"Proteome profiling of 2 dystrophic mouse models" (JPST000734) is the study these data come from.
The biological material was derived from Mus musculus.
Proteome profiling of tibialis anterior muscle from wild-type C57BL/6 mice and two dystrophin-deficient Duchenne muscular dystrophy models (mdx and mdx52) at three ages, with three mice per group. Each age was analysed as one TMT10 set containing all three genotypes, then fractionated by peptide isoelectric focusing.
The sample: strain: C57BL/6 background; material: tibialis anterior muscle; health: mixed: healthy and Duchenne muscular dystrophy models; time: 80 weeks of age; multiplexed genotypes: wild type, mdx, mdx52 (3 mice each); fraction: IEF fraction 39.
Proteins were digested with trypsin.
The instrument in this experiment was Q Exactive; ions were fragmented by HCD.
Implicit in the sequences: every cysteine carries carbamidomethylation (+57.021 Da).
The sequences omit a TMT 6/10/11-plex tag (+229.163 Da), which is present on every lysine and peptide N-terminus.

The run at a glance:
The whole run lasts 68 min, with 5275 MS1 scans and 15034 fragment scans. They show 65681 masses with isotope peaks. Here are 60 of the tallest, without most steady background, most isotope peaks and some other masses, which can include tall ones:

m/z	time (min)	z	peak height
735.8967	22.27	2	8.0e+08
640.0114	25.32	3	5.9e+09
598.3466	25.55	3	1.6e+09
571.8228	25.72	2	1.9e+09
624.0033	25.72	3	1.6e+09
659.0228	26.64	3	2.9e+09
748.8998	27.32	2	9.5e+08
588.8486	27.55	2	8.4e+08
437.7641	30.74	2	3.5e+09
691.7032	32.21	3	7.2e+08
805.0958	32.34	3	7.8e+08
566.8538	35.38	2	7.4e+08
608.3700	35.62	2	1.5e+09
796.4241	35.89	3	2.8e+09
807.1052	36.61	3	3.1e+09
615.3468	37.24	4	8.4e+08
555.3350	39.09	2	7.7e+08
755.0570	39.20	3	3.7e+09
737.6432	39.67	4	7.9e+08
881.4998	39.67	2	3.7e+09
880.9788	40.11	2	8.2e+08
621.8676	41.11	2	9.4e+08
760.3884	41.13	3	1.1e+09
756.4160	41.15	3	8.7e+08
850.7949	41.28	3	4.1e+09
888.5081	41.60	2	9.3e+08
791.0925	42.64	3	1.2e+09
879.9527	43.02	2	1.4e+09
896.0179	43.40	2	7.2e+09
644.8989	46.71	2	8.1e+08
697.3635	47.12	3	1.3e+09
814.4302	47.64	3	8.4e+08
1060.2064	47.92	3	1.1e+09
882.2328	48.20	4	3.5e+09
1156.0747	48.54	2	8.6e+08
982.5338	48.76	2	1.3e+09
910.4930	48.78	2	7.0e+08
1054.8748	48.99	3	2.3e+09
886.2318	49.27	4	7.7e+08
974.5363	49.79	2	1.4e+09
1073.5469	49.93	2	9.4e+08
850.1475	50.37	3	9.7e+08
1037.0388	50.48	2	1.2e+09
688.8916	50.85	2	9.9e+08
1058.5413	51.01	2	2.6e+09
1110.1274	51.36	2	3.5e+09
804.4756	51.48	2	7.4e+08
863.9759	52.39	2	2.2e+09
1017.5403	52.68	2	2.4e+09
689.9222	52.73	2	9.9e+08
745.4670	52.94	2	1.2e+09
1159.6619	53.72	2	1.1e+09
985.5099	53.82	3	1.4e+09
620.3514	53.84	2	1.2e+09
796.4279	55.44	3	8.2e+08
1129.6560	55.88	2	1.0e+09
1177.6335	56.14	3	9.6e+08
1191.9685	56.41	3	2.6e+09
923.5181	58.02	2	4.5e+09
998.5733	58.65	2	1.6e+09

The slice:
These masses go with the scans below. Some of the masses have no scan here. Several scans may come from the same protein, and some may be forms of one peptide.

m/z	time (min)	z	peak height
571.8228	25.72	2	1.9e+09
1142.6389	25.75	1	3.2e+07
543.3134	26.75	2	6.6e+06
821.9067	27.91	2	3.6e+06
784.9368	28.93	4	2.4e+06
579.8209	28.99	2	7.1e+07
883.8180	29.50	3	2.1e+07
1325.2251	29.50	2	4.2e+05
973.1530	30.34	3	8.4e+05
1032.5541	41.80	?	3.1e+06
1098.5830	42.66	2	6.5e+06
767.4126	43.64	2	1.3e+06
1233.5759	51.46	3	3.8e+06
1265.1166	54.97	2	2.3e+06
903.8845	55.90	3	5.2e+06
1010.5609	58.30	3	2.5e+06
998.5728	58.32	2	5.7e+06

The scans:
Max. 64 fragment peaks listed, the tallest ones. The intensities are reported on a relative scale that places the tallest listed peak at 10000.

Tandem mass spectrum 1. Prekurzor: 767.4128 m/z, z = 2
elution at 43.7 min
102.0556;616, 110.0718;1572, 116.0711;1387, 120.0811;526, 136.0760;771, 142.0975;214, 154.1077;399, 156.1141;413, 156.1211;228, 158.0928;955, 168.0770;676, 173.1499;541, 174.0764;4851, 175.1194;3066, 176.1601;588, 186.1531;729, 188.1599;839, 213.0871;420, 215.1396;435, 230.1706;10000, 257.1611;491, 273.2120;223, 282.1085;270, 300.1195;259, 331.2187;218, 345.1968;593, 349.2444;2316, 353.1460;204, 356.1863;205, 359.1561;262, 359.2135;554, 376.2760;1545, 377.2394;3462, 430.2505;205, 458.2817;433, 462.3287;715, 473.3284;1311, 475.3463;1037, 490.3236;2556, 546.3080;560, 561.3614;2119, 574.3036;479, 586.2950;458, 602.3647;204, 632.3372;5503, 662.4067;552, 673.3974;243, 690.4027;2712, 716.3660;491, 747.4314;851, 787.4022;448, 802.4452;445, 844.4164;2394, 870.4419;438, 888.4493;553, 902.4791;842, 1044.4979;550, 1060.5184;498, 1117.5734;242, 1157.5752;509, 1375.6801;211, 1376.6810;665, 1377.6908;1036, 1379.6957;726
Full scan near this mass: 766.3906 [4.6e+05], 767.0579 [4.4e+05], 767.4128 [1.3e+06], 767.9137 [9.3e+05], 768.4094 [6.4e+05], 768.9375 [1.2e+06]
Proposed peptide: FLAEPDSAGE(me)VR
ID confidence: 90%
From: Kelch-like protein 40 (Klhl40, Q9D783)
Fragment ions: {"imm(E)": 102.0556, "imm(F)": 120.0811, "y1-NH3": 158.0928, "y1": 175.1194, "PD internal": 213.0871, "intact tag": 230.1706, "y2-NH3": 257.1611, "PDS-H2O internal": 282.1085, "PDS internal": 300.1195, "a1": 349.2444, "SAGE(me) internal": 359.1561, "b1": 377.2394, "a2": 462.3287, "b2": 490.3236, "b3": 561.3614, "y6": 632.3372, "a4": 662.4067, "b4": 690.4027, "y8": 844.4164, "b6": 902.4791, "y10": 1044.4979, "b9": 1117.5734, "y11": 1157.5752}

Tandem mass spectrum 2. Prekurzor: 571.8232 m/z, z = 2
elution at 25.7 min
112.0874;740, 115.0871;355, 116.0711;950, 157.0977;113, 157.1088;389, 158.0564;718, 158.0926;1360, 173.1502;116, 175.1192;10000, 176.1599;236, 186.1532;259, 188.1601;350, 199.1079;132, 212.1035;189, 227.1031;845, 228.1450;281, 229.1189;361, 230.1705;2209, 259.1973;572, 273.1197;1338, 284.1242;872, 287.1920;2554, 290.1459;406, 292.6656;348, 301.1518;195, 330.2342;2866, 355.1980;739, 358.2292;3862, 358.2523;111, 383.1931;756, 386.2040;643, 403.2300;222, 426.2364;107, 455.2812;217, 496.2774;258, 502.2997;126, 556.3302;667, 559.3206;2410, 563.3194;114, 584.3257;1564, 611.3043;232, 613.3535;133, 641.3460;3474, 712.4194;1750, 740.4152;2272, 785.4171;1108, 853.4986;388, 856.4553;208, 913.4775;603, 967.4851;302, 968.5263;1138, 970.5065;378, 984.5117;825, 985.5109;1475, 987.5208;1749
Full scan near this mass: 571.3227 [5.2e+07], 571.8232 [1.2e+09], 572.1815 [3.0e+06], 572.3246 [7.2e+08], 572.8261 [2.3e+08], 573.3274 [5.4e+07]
Proposed peptide: GAPEGVIDR
ID confidence: 99%
From: Sarcoplasmic/endoplasmic reticulum calcium ATPase 1 (Atp2a1, Q8R429) (or a close relative)
Fragment ions: {"imm(R-NH3)": 112.0874, "GV internal": 157.0977, "y1-H2O": 157.1088, "y1-NH3": 158.0926, "y1": 175.1192, "PE-CO internal": 199.1079, "PE internal": 227.1031, "ID internal": 229.1189, "intact tag": 230.1705, "a1": 259.1973, "y2-NH3": 273.1197, "PEG internal": 284.1242, "b1": 287.1920, "y2": 290.1459, "a2": 330.2342, "b2": 358.2292, "PEGV internal": 383.1931, "y3-NH3": 386.2040, "y3": 403.2300, "b3": 455.2812, "PEGVI internal": 496.2774, "y4": 502.2997, "a4": 556.3302, "y5": 559.3206, "b4": 584.3257, "PEGVID internal": 611.3043, "a5": 613.3535, "b5": 641.3460, "a6": 712.4194, "b6": 740.4152, "y7": 785.4171, "b7": 853.4986, "y8": 856.4553, "b8": 968.5263}

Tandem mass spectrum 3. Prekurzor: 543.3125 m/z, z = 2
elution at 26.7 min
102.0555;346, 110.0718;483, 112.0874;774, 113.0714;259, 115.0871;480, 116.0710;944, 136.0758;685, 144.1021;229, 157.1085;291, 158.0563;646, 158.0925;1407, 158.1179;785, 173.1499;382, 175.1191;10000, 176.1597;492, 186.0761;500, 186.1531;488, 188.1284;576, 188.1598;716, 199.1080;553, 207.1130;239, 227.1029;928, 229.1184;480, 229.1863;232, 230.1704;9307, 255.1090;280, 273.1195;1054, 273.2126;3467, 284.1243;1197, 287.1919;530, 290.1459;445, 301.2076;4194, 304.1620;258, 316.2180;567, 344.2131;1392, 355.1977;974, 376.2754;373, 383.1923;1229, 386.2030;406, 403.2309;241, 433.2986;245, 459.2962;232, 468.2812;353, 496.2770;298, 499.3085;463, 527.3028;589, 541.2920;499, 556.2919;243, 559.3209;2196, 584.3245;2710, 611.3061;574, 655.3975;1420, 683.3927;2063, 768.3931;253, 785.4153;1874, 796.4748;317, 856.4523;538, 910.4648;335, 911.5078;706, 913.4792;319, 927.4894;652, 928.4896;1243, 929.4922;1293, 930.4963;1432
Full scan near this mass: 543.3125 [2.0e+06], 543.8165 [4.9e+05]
Against scan 2, the neutral mass is about 57.02 Da lighter. Shared peaks include scan 2's y1, y2, y3, y5 and y7. Moved by the same mass: scan 2's b2 to 301.2076 (b1 here), b4 to 527.3028 (b3 here), b5 to 584.3245 (b4 here), b6 to 683.3927 (b5 here), b7 to 796.4748 (b6 here).
Proposed peptide: APEGVIDR
ID confidence: 99%
From: Sarcoplasmic/endoplasmic reticulum calcium ATPase 1 (Atp2a1, Q8R429) (or a close relative)
Fragment ions: {"imm(E)": 102.0555, "imm(R-NH3)": 112.0874, "y1-H2O": 157.1085, "y1-NH3": 158.0925, "y1": 175.1191, "PE-CO internal": 199.1080, "PE internal": 227.1029, "ID internal": 229.1184, "intact tag": 230.1704, "y2-NH3": 273.1195, "a1": 273.2126, "PEG internal": 284.1243, "y2": 290.1459, "b1": 301.2076, "PEGV internal": 383.1923, "y3-NH3": 386.2030, "y3": 403.2309, "PEGVI internal": 496.2770, "a3": 499.3085, "b3": 527.3028, "y5": 559.3209, "b4": 584.3245, "PEGVID internal": 611.3061, "a5": 655.3975, "b5": 683.3927, "y7-NH3": 768.3931, "y7": 785.4153, "b6": 796.4748, "b7": 911.5078}

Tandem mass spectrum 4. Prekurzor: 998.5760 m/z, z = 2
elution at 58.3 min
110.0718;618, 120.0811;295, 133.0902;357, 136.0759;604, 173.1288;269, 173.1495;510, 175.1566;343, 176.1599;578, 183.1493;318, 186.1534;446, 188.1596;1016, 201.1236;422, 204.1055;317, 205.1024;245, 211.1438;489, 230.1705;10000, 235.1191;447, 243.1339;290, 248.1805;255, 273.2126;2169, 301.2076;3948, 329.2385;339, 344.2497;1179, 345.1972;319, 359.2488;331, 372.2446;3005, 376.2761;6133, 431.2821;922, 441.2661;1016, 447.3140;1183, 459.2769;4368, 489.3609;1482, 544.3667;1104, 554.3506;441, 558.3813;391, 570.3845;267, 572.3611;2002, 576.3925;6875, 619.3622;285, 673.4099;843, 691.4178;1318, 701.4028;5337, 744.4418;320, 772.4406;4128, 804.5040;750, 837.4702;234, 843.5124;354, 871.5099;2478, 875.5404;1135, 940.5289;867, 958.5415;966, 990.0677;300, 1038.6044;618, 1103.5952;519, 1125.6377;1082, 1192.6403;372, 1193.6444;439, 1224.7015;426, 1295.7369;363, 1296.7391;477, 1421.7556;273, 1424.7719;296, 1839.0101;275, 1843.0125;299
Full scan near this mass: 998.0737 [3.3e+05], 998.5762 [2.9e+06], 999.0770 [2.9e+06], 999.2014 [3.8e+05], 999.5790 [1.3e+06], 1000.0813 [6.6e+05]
Proposed peptide: AASLEAVSYAIDSLK
ID confidence: 99%
From: Molybdopterin synthase catalytic subunit (Mocs2, Q9Z223)
Fragment ions: {"imm(Y)": 136.0759, "SL-CO internal": 173.1288, "SL internal": 201.1236, "intact tag": 230.1705, "LE internal": 243.1339, "a1": 273.2126, "b1": 301.2076, "a2": 344.2497, "y1-NH3": 359.2488, "b2": 372.2446, "y1": 376.2761, "a3": 431.2821, "b3-H2O": 441.2661, "b3": 459.2769, "y2": 489.3609, "a4": 544.3667, "b4-H2O": 554.3506, "y3-H2O": 558.3813, "b4": 572.3611, "y3": 576.3925, "y4-H2O": 673.4099, "y4": 691.4178, "b5": 701.4028, "a6": 744.4418, "b6": 772.4406, "y5": 804.5040, "a7": 843.5124, "b7": 871.5099, "y6": 875.5404, "b8-H2O": 940.5289, "b8": 958.5415, "precursor-NH3²⁺": 990.0677, "y7": 1038.6044, "b9-H2O": 1103.5952, "y8": 1125.6377, "b10": 1192.6403, "b10 iso1": 1193.6444, "y9": 1224.7015, "y10": 1295.7369, "y10 iso1": 1296.7391}

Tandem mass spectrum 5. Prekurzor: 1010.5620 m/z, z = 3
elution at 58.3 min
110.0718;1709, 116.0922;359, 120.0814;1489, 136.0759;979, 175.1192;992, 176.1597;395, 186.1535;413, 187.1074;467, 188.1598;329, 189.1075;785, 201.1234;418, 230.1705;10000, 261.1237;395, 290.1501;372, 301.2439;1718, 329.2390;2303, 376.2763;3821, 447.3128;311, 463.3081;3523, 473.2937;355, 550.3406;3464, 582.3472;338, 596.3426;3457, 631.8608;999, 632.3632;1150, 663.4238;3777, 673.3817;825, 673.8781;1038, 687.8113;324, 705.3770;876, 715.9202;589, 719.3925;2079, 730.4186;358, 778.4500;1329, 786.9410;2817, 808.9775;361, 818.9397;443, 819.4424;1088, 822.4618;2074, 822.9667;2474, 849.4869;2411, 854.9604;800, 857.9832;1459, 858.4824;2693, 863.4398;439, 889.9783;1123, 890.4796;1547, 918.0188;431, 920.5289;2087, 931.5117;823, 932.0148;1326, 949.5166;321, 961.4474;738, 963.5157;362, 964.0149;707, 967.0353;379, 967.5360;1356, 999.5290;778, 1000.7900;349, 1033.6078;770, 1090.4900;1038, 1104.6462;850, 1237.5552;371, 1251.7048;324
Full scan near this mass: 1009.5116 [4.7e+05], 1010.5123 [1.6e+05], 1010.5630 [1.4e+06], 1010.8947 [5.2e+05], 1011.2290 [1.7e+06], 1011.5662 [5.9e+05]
Proposed peptide: VFQDKDAM(ox)LNAAFALAADISSK
ID confidence: 99%
From: Delta(3,5)-Delta(2,4)-dienoyl-CoA isomerase, mitochondrial (Ech1, O35459)
Fragment ions: {"imm(F)": 120.0814, "IS internal": 201.1234, "intact tag": 230.1705, "AAF internal": 290.1501, "a1": 301.2439, "b1": 329.2390, "y1": 376.2763, "y2": 463.3081, "DK internal": 473.2937, "y3": 550.3406, "b6²⁺": 596.3426, "b7²⁺": 631.8608, "b7²⁺ iso1": 632.3632, "y4": 663.4238, "b8²⁺": 705.3770, "b4": 719.3925, "y5": 778.4500, "b10²⁺": 818.9397, "y6": 849.4869, "b12²⁺": 889.9783, "b12²⁺ iso1": 890.4796, "y7": 920.5289, "b13²⁺": 963.5157, "b13²⁺ iso1": 964.0149, "y8": 1033.6078, "y9": 1104.6462, "y10": 1251.7048}

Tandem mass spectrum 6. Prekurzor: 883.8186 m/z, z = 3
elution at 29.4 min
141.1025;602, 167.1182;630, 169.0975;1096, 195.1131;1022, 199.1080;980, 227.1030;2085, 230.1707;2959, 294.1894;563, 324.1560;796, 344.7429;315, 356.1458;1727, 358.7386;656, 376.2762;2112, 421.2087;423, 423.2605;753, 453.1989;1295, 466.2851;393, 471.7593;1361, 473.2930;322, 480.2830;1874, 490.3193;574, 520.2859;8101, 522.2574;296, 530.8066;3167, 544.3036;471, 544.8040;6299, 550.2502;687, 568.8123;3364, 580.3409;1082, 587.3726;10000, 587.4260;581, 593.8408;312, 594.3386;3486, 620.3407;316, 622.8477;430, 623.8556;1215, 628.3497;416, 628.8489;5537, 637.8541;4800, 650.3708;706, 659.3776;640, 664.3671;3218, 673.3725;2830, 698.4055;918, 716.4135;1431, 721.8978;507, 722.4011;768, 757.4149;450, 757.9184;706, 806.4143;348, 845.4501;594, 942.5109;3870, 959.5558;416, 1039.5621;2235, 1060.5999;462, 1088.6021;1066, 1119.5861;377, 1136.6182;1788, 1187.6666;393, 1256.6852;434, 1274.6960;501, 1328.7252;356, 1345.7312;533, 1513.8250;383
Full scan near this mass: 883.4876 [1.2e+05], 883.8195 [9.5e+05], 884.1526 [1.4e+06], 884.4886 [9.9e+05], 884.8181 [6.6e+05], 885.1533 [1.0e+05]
Proposed peptide: KEENEVSAPAPPPEEPNK
ID confidence: 99%
From: Myosin-binding protein C, slow-type (Mybpc1, Q6P6L5)
Fragment ions: {"AP-CO internal": 141.1025, "PP-CO internal": 167.1182, "AP internal": 169.0975, "PP internal": 195.1131, "PE-CO internal": 199.1080, "PE internal": 227.1030, "intact tag": 230.1707, "y3²⁺": 294.1894, "PPE internal": 324.1560, "PEE internal": 356.1458, "b2²⁺": 358.7386, "y1": 376.2762, "PPPE internal": 421.2087, "b3²⁺": 423.2605, "PPEE internal": 453.1989, "y6²⁺": 471.7593, "y2-NH3": 473.2930, "b4²⁺": 480.2830, "y2": 490.3193, "y7²⁺": 520.2859, "b5²⁺": 544.8040, "PPPEE internal": 550.2502, "y8²⁺": 568.8123, "y3": 587.3726, "b1": 587.4260, "b6²⁺": 594.3386, "b7-H2O²⁺": 628.8489, "b7²⁺": 637.8541, "b8-H2O²⁺": 664.3671, "b8²⁺": 673.3725, "y4-H2O": 698.4055, "y4": 716.4135, "b9²⁺": 721.8978, "b9²⁺ iso1": 722.4011, "b10²⁺": 757.4149, "b10²⁺ iso1": 757.9184, "y5": 845.4501, "y6": 942.5109, "b4": 959.5558, "y7": 1039.5621, "a5": 1060.5999, "b5": 1088.6021, "y8-NH3": 1119.5861, "y8": 1136.6182, "b6": 1187.6666, "b7-H2O": 1256.6852, "b7": 1274.6960, "b8": 1345.7312, "b10": 1513.8250}

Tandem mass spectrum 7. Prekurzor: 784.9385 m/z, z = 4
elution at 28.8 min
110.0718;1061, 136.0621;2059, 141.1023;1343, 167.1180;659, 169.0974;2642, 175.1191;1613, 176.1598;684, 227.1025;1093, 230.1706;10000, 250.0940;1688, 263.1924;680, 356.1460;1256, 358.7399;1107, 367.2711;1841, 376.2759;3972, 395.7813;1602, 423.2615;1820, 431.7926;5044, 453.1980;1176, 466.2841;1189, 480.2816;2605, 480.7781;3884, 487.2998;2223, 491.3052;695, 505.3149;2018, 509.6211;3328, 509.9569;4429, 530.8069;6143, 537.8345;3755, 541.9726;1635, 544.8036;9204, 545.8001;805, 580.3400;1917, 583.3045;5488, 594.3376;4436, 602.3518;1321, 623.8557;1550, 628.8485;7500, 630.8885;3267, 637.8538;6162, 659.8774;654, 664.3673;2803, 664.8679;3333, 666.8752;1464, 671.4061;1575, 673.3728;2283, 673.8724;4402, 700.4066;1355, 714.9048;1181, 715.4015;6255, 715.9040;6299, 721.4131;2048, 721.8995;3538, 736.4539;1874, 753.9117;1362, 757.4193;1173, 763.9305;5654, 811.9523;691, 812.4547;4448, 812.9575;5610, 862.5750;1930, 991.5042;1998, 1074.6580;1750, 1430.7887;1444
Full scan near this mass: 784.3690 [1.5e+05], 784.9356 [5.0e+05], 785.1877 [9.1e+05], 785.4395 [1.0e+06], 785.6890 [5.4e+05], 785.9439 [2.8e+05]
Compared with scan 6, the neutral mass is about 487.29 Da heavier. Recurring here: that scan's b4²⁺, b5²⁺, b6²⁺, b7²⁺, b8²⁺, b9²⁺, b10²⁺ and y1. Shifted by that mass, divided by the ion's charge: scan 6's y3 to 1074.6580 (y5 here), y3²⁺ to 537.8345 (y5²⁺ here), y6²⁺ to 715.4015 (y8²⁺ here), y7²⁺ to 763.9305 (y9²⁺ here), y8²⁺ to 812.4547 (y10²⁺ here).
Proposed peptide: KEENEVSAPAPPPEEPN(deam)KEK
ID confidence: 99%
From: Myosin-binding protein C, slow-type (Mybpc1, Q6P6L5)
Fragment ions: {"AP-CO internal": 141.1023, "AP internal": 169.0974, "PE internal": 227.1025, "intact tag": 230.1706, "PEE internal": 356.1460, "b2²⁺": 358.7399, "y1": 376.2759, "b3²⁺": 423.2615, "y3²⁺": 431.7926, "PPEE internal": 453.1980, "b4²⁺": 480.2816, "y2": 505.3149, "y9³⁺": 509.6211, "y9³⁺ iso1": 509.9569, "y5²⁺": 537.8345, "y10³⁺": 541.9726, "b5²⁺": 544.8036, "b6²⁺": 594.3376, "y6²⁺": 602.3518, "b7-H2O²⁺": 628.8485, "b7²⁺": 637.8538, "b8-H2O²⁺": 664.3673, "b8-H2O²⁺ iso1": 664.8679, "y7²⁺": 666.8752, "b8²⁺": 673.3728, "y8²⁺": 715.4015, "y8²⁺ iso1": 715.9040, "b9²⁺": 721.8995, "b10²⁺": 757.4193, "y9²⁺": 763.9305, "y10²⁺": 812.4547, "y10²⁺ iso1": 812.9575, "y3": 862.5750, "y5": 1074.6580}

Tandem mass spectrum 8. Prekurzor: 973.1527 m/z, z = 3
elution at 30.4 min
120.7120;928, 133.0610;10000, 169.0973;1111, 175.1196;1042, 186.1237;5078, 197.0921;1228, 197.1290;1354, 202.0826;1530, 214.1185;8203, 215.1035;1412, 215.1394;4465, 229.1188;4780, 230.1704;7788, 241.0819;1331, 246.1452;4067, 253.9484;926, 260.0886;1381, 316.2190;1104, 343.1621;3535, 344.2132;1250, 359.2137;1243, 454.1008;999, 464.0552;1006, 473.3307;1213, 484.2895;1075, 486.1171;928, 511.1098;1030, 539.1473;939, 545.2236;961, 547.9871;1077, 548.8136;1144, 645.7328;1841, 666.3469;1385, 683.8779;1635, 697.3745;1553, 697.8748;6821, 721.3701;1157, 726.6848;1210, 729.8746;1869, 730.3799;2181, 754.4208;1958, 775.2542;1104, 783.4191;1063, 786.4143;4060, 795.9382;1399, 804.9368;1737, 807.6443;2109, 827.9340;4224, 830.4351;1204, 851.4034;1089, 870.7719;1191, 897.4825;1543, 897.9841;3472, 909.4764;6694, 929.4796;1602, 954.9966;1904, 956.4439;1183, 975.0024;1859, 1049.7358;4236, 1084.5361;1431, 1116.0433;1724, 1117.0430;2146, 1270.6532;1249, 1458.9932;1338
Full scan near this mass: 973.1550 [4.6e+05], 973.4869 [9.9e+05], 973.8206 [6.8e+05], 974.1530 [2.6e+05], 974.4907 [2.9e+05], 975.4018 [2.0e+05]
Proposed peptide: NHKEEM(ox)SQLTGQNSGDVNVEIN
ID confidence: 90%
From: Keratin, type I cytoskeletal 9 (KRT9, P35527, Homo sapiens) (or a close relative), a common contaminant
Fragment ions: {"y1": 133.0610, "y2-NH3": 229.1188, "intact tag": 230.1704, "y2": 246.1452, "SGD internal": 260.0886, "a1": 316.2190, "NVE internal": 343.1621, "b1": 344.2132, "b4²⁺": 484.2895, "b5²⁺": 548.8136, "b8²⁺": 729.8746, "b8²⁺ iso1": 730.3799, "b9²⁺": 786.4143, "b10-H2O²⁺": 827.9340, "b12²⁺": 929.4796, "b16²⁺": 1116.0433}

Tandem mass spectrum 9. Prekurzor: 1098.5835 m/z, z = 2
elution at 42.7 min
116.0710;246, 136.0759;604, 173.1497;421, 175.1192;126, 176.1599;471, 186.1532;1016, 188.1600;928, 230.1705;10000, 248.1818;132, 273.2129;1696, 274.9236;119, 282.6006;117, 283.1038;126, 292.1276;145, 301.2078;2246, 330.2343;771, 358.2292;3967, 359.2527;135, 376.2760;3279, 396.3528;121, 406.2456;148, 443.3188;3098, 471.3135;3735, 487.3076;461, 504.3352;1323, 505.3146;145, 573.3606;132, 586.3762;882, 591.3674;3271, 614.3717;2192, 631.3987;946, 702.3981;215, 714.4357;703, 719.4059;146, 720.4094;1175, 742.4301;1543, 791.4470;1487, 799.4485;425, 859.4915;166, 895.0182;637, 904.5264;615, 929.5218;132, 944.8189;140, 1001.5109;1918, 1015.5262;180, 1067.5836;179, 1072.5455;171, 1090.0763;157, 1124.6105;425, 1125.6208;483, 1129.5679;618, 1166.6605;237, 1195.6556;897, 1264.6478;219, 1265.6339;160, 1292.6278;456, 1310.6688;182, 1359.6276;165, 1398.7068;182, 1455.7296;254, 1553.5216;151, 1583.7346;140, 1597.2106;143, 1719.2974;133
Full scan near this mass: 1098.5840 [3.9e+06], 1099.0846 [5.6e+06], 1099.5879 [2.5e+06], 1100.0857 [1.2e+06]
Proposed peptide: AGLE(me)QGSDAGYLAESQK
ID confidence: 90%
From: Trifunctional enzyme subunit alpha, mitochondrial (Hadha, Q8BMS1)
Fragment ions: {"imm(Y)": 136.0759, "intact tag": 230.1705, "a1": 273.2129, "AGY internal": 292.1276, "b1": 301.2078, "a2": 330.2343, "b2": 358.2292, "y1-NH3": 359.2527, "y1": 376.2760, "a3": 443.3188, "b3": 471.3135, "y2-NH3": 487.3076, "y2": 504.3352, "y3-H2O": 573.3606, "a4": 586.3762, "y3": 591.3674, "b4": 614.3717, "y4-H2O": 702.3981, "a5": 714.4357, "y4": 720.4094, "b5": 742.4301, "y5": 791.4470, "b6": 799.4485, "y6": 904.5264, "b8": 1001.5109, "b9": 1072.5455, "precursor-NH3²⁺": 1090.0763, "y8": 1124.6105, "y8 iso1": 1125.6208, "b10": 1129.5679, "y9": 1195.6556, "b11": 1292.6278, "y10": 1310.6688}

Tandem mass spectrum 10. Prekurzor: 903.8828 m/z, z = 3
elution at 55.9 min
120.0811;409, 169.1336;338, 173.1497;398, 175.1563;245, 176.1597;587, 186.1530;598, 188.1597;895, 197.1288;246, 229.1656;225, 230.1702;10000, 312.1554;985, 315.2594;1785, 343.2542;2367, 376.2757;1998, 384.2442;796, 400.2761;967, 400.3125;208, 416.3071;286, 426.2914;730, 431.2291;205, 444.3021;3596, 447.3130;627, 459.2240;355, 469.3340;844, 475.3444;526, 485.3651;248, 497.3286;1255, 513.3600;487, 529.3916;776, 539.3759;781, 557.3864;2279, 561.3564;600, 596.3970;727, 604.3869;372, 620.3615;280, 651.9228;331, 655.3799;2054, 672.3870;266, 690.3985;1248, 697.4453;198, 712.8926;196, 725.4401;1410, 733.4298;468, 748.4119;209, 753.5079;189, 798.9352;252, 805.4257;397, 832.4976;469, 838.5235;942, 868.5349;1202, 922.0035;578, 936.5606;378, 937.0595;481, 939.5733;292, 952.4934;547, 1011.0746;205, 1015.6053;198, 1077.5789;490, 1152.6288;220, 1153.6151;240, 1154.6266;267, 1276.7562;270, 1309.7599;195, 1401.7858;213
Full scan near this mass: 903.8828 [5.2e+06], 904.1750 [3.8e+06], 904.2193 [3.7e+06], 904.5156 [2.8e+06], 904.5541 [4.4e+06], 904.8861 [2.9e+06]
Proposed peptide: PGIVELPTLEELKVEEVK
ID confidence: 99%
From: NADH dehydrogenase [ubiquinone] 1 alpha subcomplex subunit 8 (Ndufa8, Q9DCJ5)
Fragment ions: {"intact tag": 230.1702, "y1": 376.2757, "b2": 384.2442, "a3": 469.3340, "y2": 475.3444, "b3": 497.3286, "b4": 596.3970, "y3": 604.3869, "y7²⁺": 651.9228, "a5": 697.4453, "b5": 725.4401, "y4": 733.4298, "y5": 832.4976, "b6": 838.5235, "y12²⁺": 936.5606, "y12²⁺ iso1": 937.0595, "b13²⁺": 939.5733}

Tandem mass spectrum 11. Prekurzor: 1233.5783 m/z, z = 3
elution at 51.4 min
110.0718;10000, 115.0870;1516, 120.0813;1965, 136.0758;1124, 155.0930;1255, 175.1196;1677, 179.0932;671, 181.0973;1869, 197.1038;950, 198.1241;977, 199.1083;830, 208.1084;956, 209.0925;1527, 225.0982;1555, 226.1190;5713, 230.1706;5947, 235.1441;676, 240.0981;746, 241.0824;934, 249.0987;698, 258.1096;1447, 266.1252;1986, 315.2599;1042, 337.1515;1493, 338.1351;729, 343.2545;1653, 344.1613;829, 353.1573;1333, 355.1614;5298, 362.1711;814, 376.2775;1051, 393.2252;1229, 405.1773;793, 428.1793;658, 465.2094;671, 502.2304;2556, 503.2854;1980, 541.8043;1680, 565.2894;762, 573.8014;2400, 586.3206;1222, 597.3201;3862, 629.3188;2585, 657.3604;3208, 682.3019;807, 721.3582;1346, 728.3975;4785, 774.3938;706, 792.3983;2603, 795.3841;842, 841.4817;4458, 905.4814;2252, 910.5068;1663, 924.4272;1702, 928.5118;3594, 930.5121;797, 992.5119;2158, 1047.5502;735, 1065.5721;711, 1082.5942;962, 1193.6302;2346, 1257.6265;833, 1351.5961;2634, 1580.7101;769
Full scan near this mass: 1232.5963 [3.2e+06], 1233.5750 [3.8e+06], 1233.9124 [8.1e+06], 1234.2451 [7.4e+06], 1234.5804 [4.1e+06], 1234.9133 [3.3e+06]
Proposed peptide: LCM(ox)AALSHQPQEFPTYVEPTNDEICEAFR
ID confidence: 99%
From: Vitamin D-binding protein (Gc, P21614)
Fragment ions: {"imm(H)": 110.0718, "imm(F)": 120.0813, "imm(Y)": 136.0758, "y1": 175.1196, "intact tag": 230.1706, "a1": 315.2599, "PQE-H2O internal": 337.1515, "b1": 343.2545, "PTY-H2O internal": 344.1613, "SHQ internal": 353.1573, "PQE internal": 355.1614, "PTY internal": 362.1711, "y3": 393.2252, "QEF internal": 405.1773, "PTND internal": 428.1793, "PQEF internal": 502.2304, "b2": 503.2854, "b8²⁺": 565.2894, "b3-CH4SO": 586.3206, "b9²⁺": 629.3188, "b4-CH4SO": 657.3604, "y5": 682.3019, "b4": 721.3582, "b5-CH4SO": 728.3975, "b5": 792.3983, "y6": 795.3841, "b6-CH4SO": 841.4817, "b6": 905.4814, "y7": 924.4272, "b7-CH4SO": 928.5118, "b7": 992.5119, "b8-CH4SO": 1065.5721, "b9-CH4SO": 1193.6302, "b9": 1257.6265, "y11": 1351.5961, "b25-NH3²⁺": 1580.7101}

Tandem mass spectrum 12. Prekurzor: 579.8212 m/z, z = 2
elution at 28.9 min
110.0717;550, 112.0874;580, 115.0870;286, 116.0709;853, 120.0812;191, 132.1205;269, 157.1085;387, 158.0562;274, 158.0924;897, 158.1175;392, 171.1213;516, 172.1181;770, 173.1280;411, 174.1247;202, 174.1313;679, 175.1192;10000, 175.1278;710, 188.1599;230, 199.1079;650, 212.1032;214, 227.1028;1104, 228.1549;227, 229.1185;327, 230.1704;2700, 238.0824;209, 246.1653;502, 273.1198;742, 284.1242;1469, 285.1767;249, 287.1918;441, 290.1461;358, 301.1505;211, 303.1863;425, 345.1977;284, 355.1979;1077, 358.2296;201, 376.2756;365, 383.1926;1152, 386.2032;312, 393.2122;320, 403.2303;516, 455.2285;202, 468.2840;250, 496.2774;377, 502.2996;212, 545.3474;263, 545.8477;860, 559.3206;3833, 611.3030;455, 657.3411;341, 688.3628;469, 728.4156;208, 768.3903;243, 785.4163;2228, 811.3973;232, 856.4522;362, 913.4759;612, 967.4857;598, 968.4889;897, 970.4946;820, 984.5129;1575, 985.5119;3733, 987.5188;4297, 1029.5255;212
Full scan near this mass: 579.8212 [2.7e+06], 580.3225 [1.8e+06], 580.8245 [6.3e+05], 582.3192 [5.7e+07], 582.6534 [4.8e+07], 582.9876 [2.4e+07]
Proposed peptide: no confident match

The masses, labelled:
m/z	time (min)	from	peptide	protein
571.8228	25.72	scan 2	GAPEGVIDR	Atp2a1 (or a close relative)
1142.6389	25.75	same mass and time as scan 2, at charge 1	GAPEGVIDR	Atp2a1 (or a close relative)
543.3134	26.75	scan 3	APEGVIDR	Atp2a1 (or a close relative)
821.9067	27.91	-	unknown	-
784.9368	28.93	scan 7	KEENEVSAPAPPPEEPN(deam)KEK	Mybpc1
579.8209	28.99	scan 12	unknown	-
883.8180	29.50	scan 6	KEENEVSAPAPPPEEPNK	Mybpc1
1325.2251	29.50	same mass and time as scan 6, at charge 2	KEENEVSAPAPPPEEPNK	Mybpc1
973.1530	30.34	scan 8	NHKEEM(ox)SQLTGQNSGDVNVEIN	KRT9 of Homo sapiens (or a close relative), a contaminant
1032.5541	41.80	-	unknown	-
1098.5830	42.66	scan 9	AGLE(me)QGSDAGYLAESQK	Hadha
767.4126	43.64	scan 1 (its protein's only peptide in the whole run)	FLAEPDSAGE(me)VR	Klhl40 (rests on one peptide)
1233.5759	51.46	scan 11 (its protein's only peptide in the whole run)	LCM(ox)AALSHQPQEFPTYVEPTNDEICEAFR	Gc (rests on one peptide)
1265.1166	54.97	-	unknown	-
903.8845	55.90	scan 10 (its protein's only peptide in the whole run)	PGIVELPTLEELKVEEVK	Ndufa8 (rests on one peptide)
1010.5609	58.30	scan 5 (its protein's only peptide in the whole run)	VFQDKDAM(ox)LNAAFALAADISSK	Ech1 (rests on one peptide)
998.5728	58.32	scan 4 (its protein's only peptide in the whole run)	AASLEAVSYAIDSLK	Mocs2 (rests on one peptide)

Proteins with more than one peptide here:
- Scans 2 and 3: 2 peptides of Sarcoplasmic/endoplasmic reticulum calcium ATPase 1 (Atp2a1, Q8R429). These scans cover residues 516-524 of its 994 residues. Each could also come from a close relative.
- Scans 6 and 7: 2 peptides of Myosin-binding protein C, slow-type (Mybpc1, Q6P6L5). These scans cover residues 7-26 of its 1124 residues.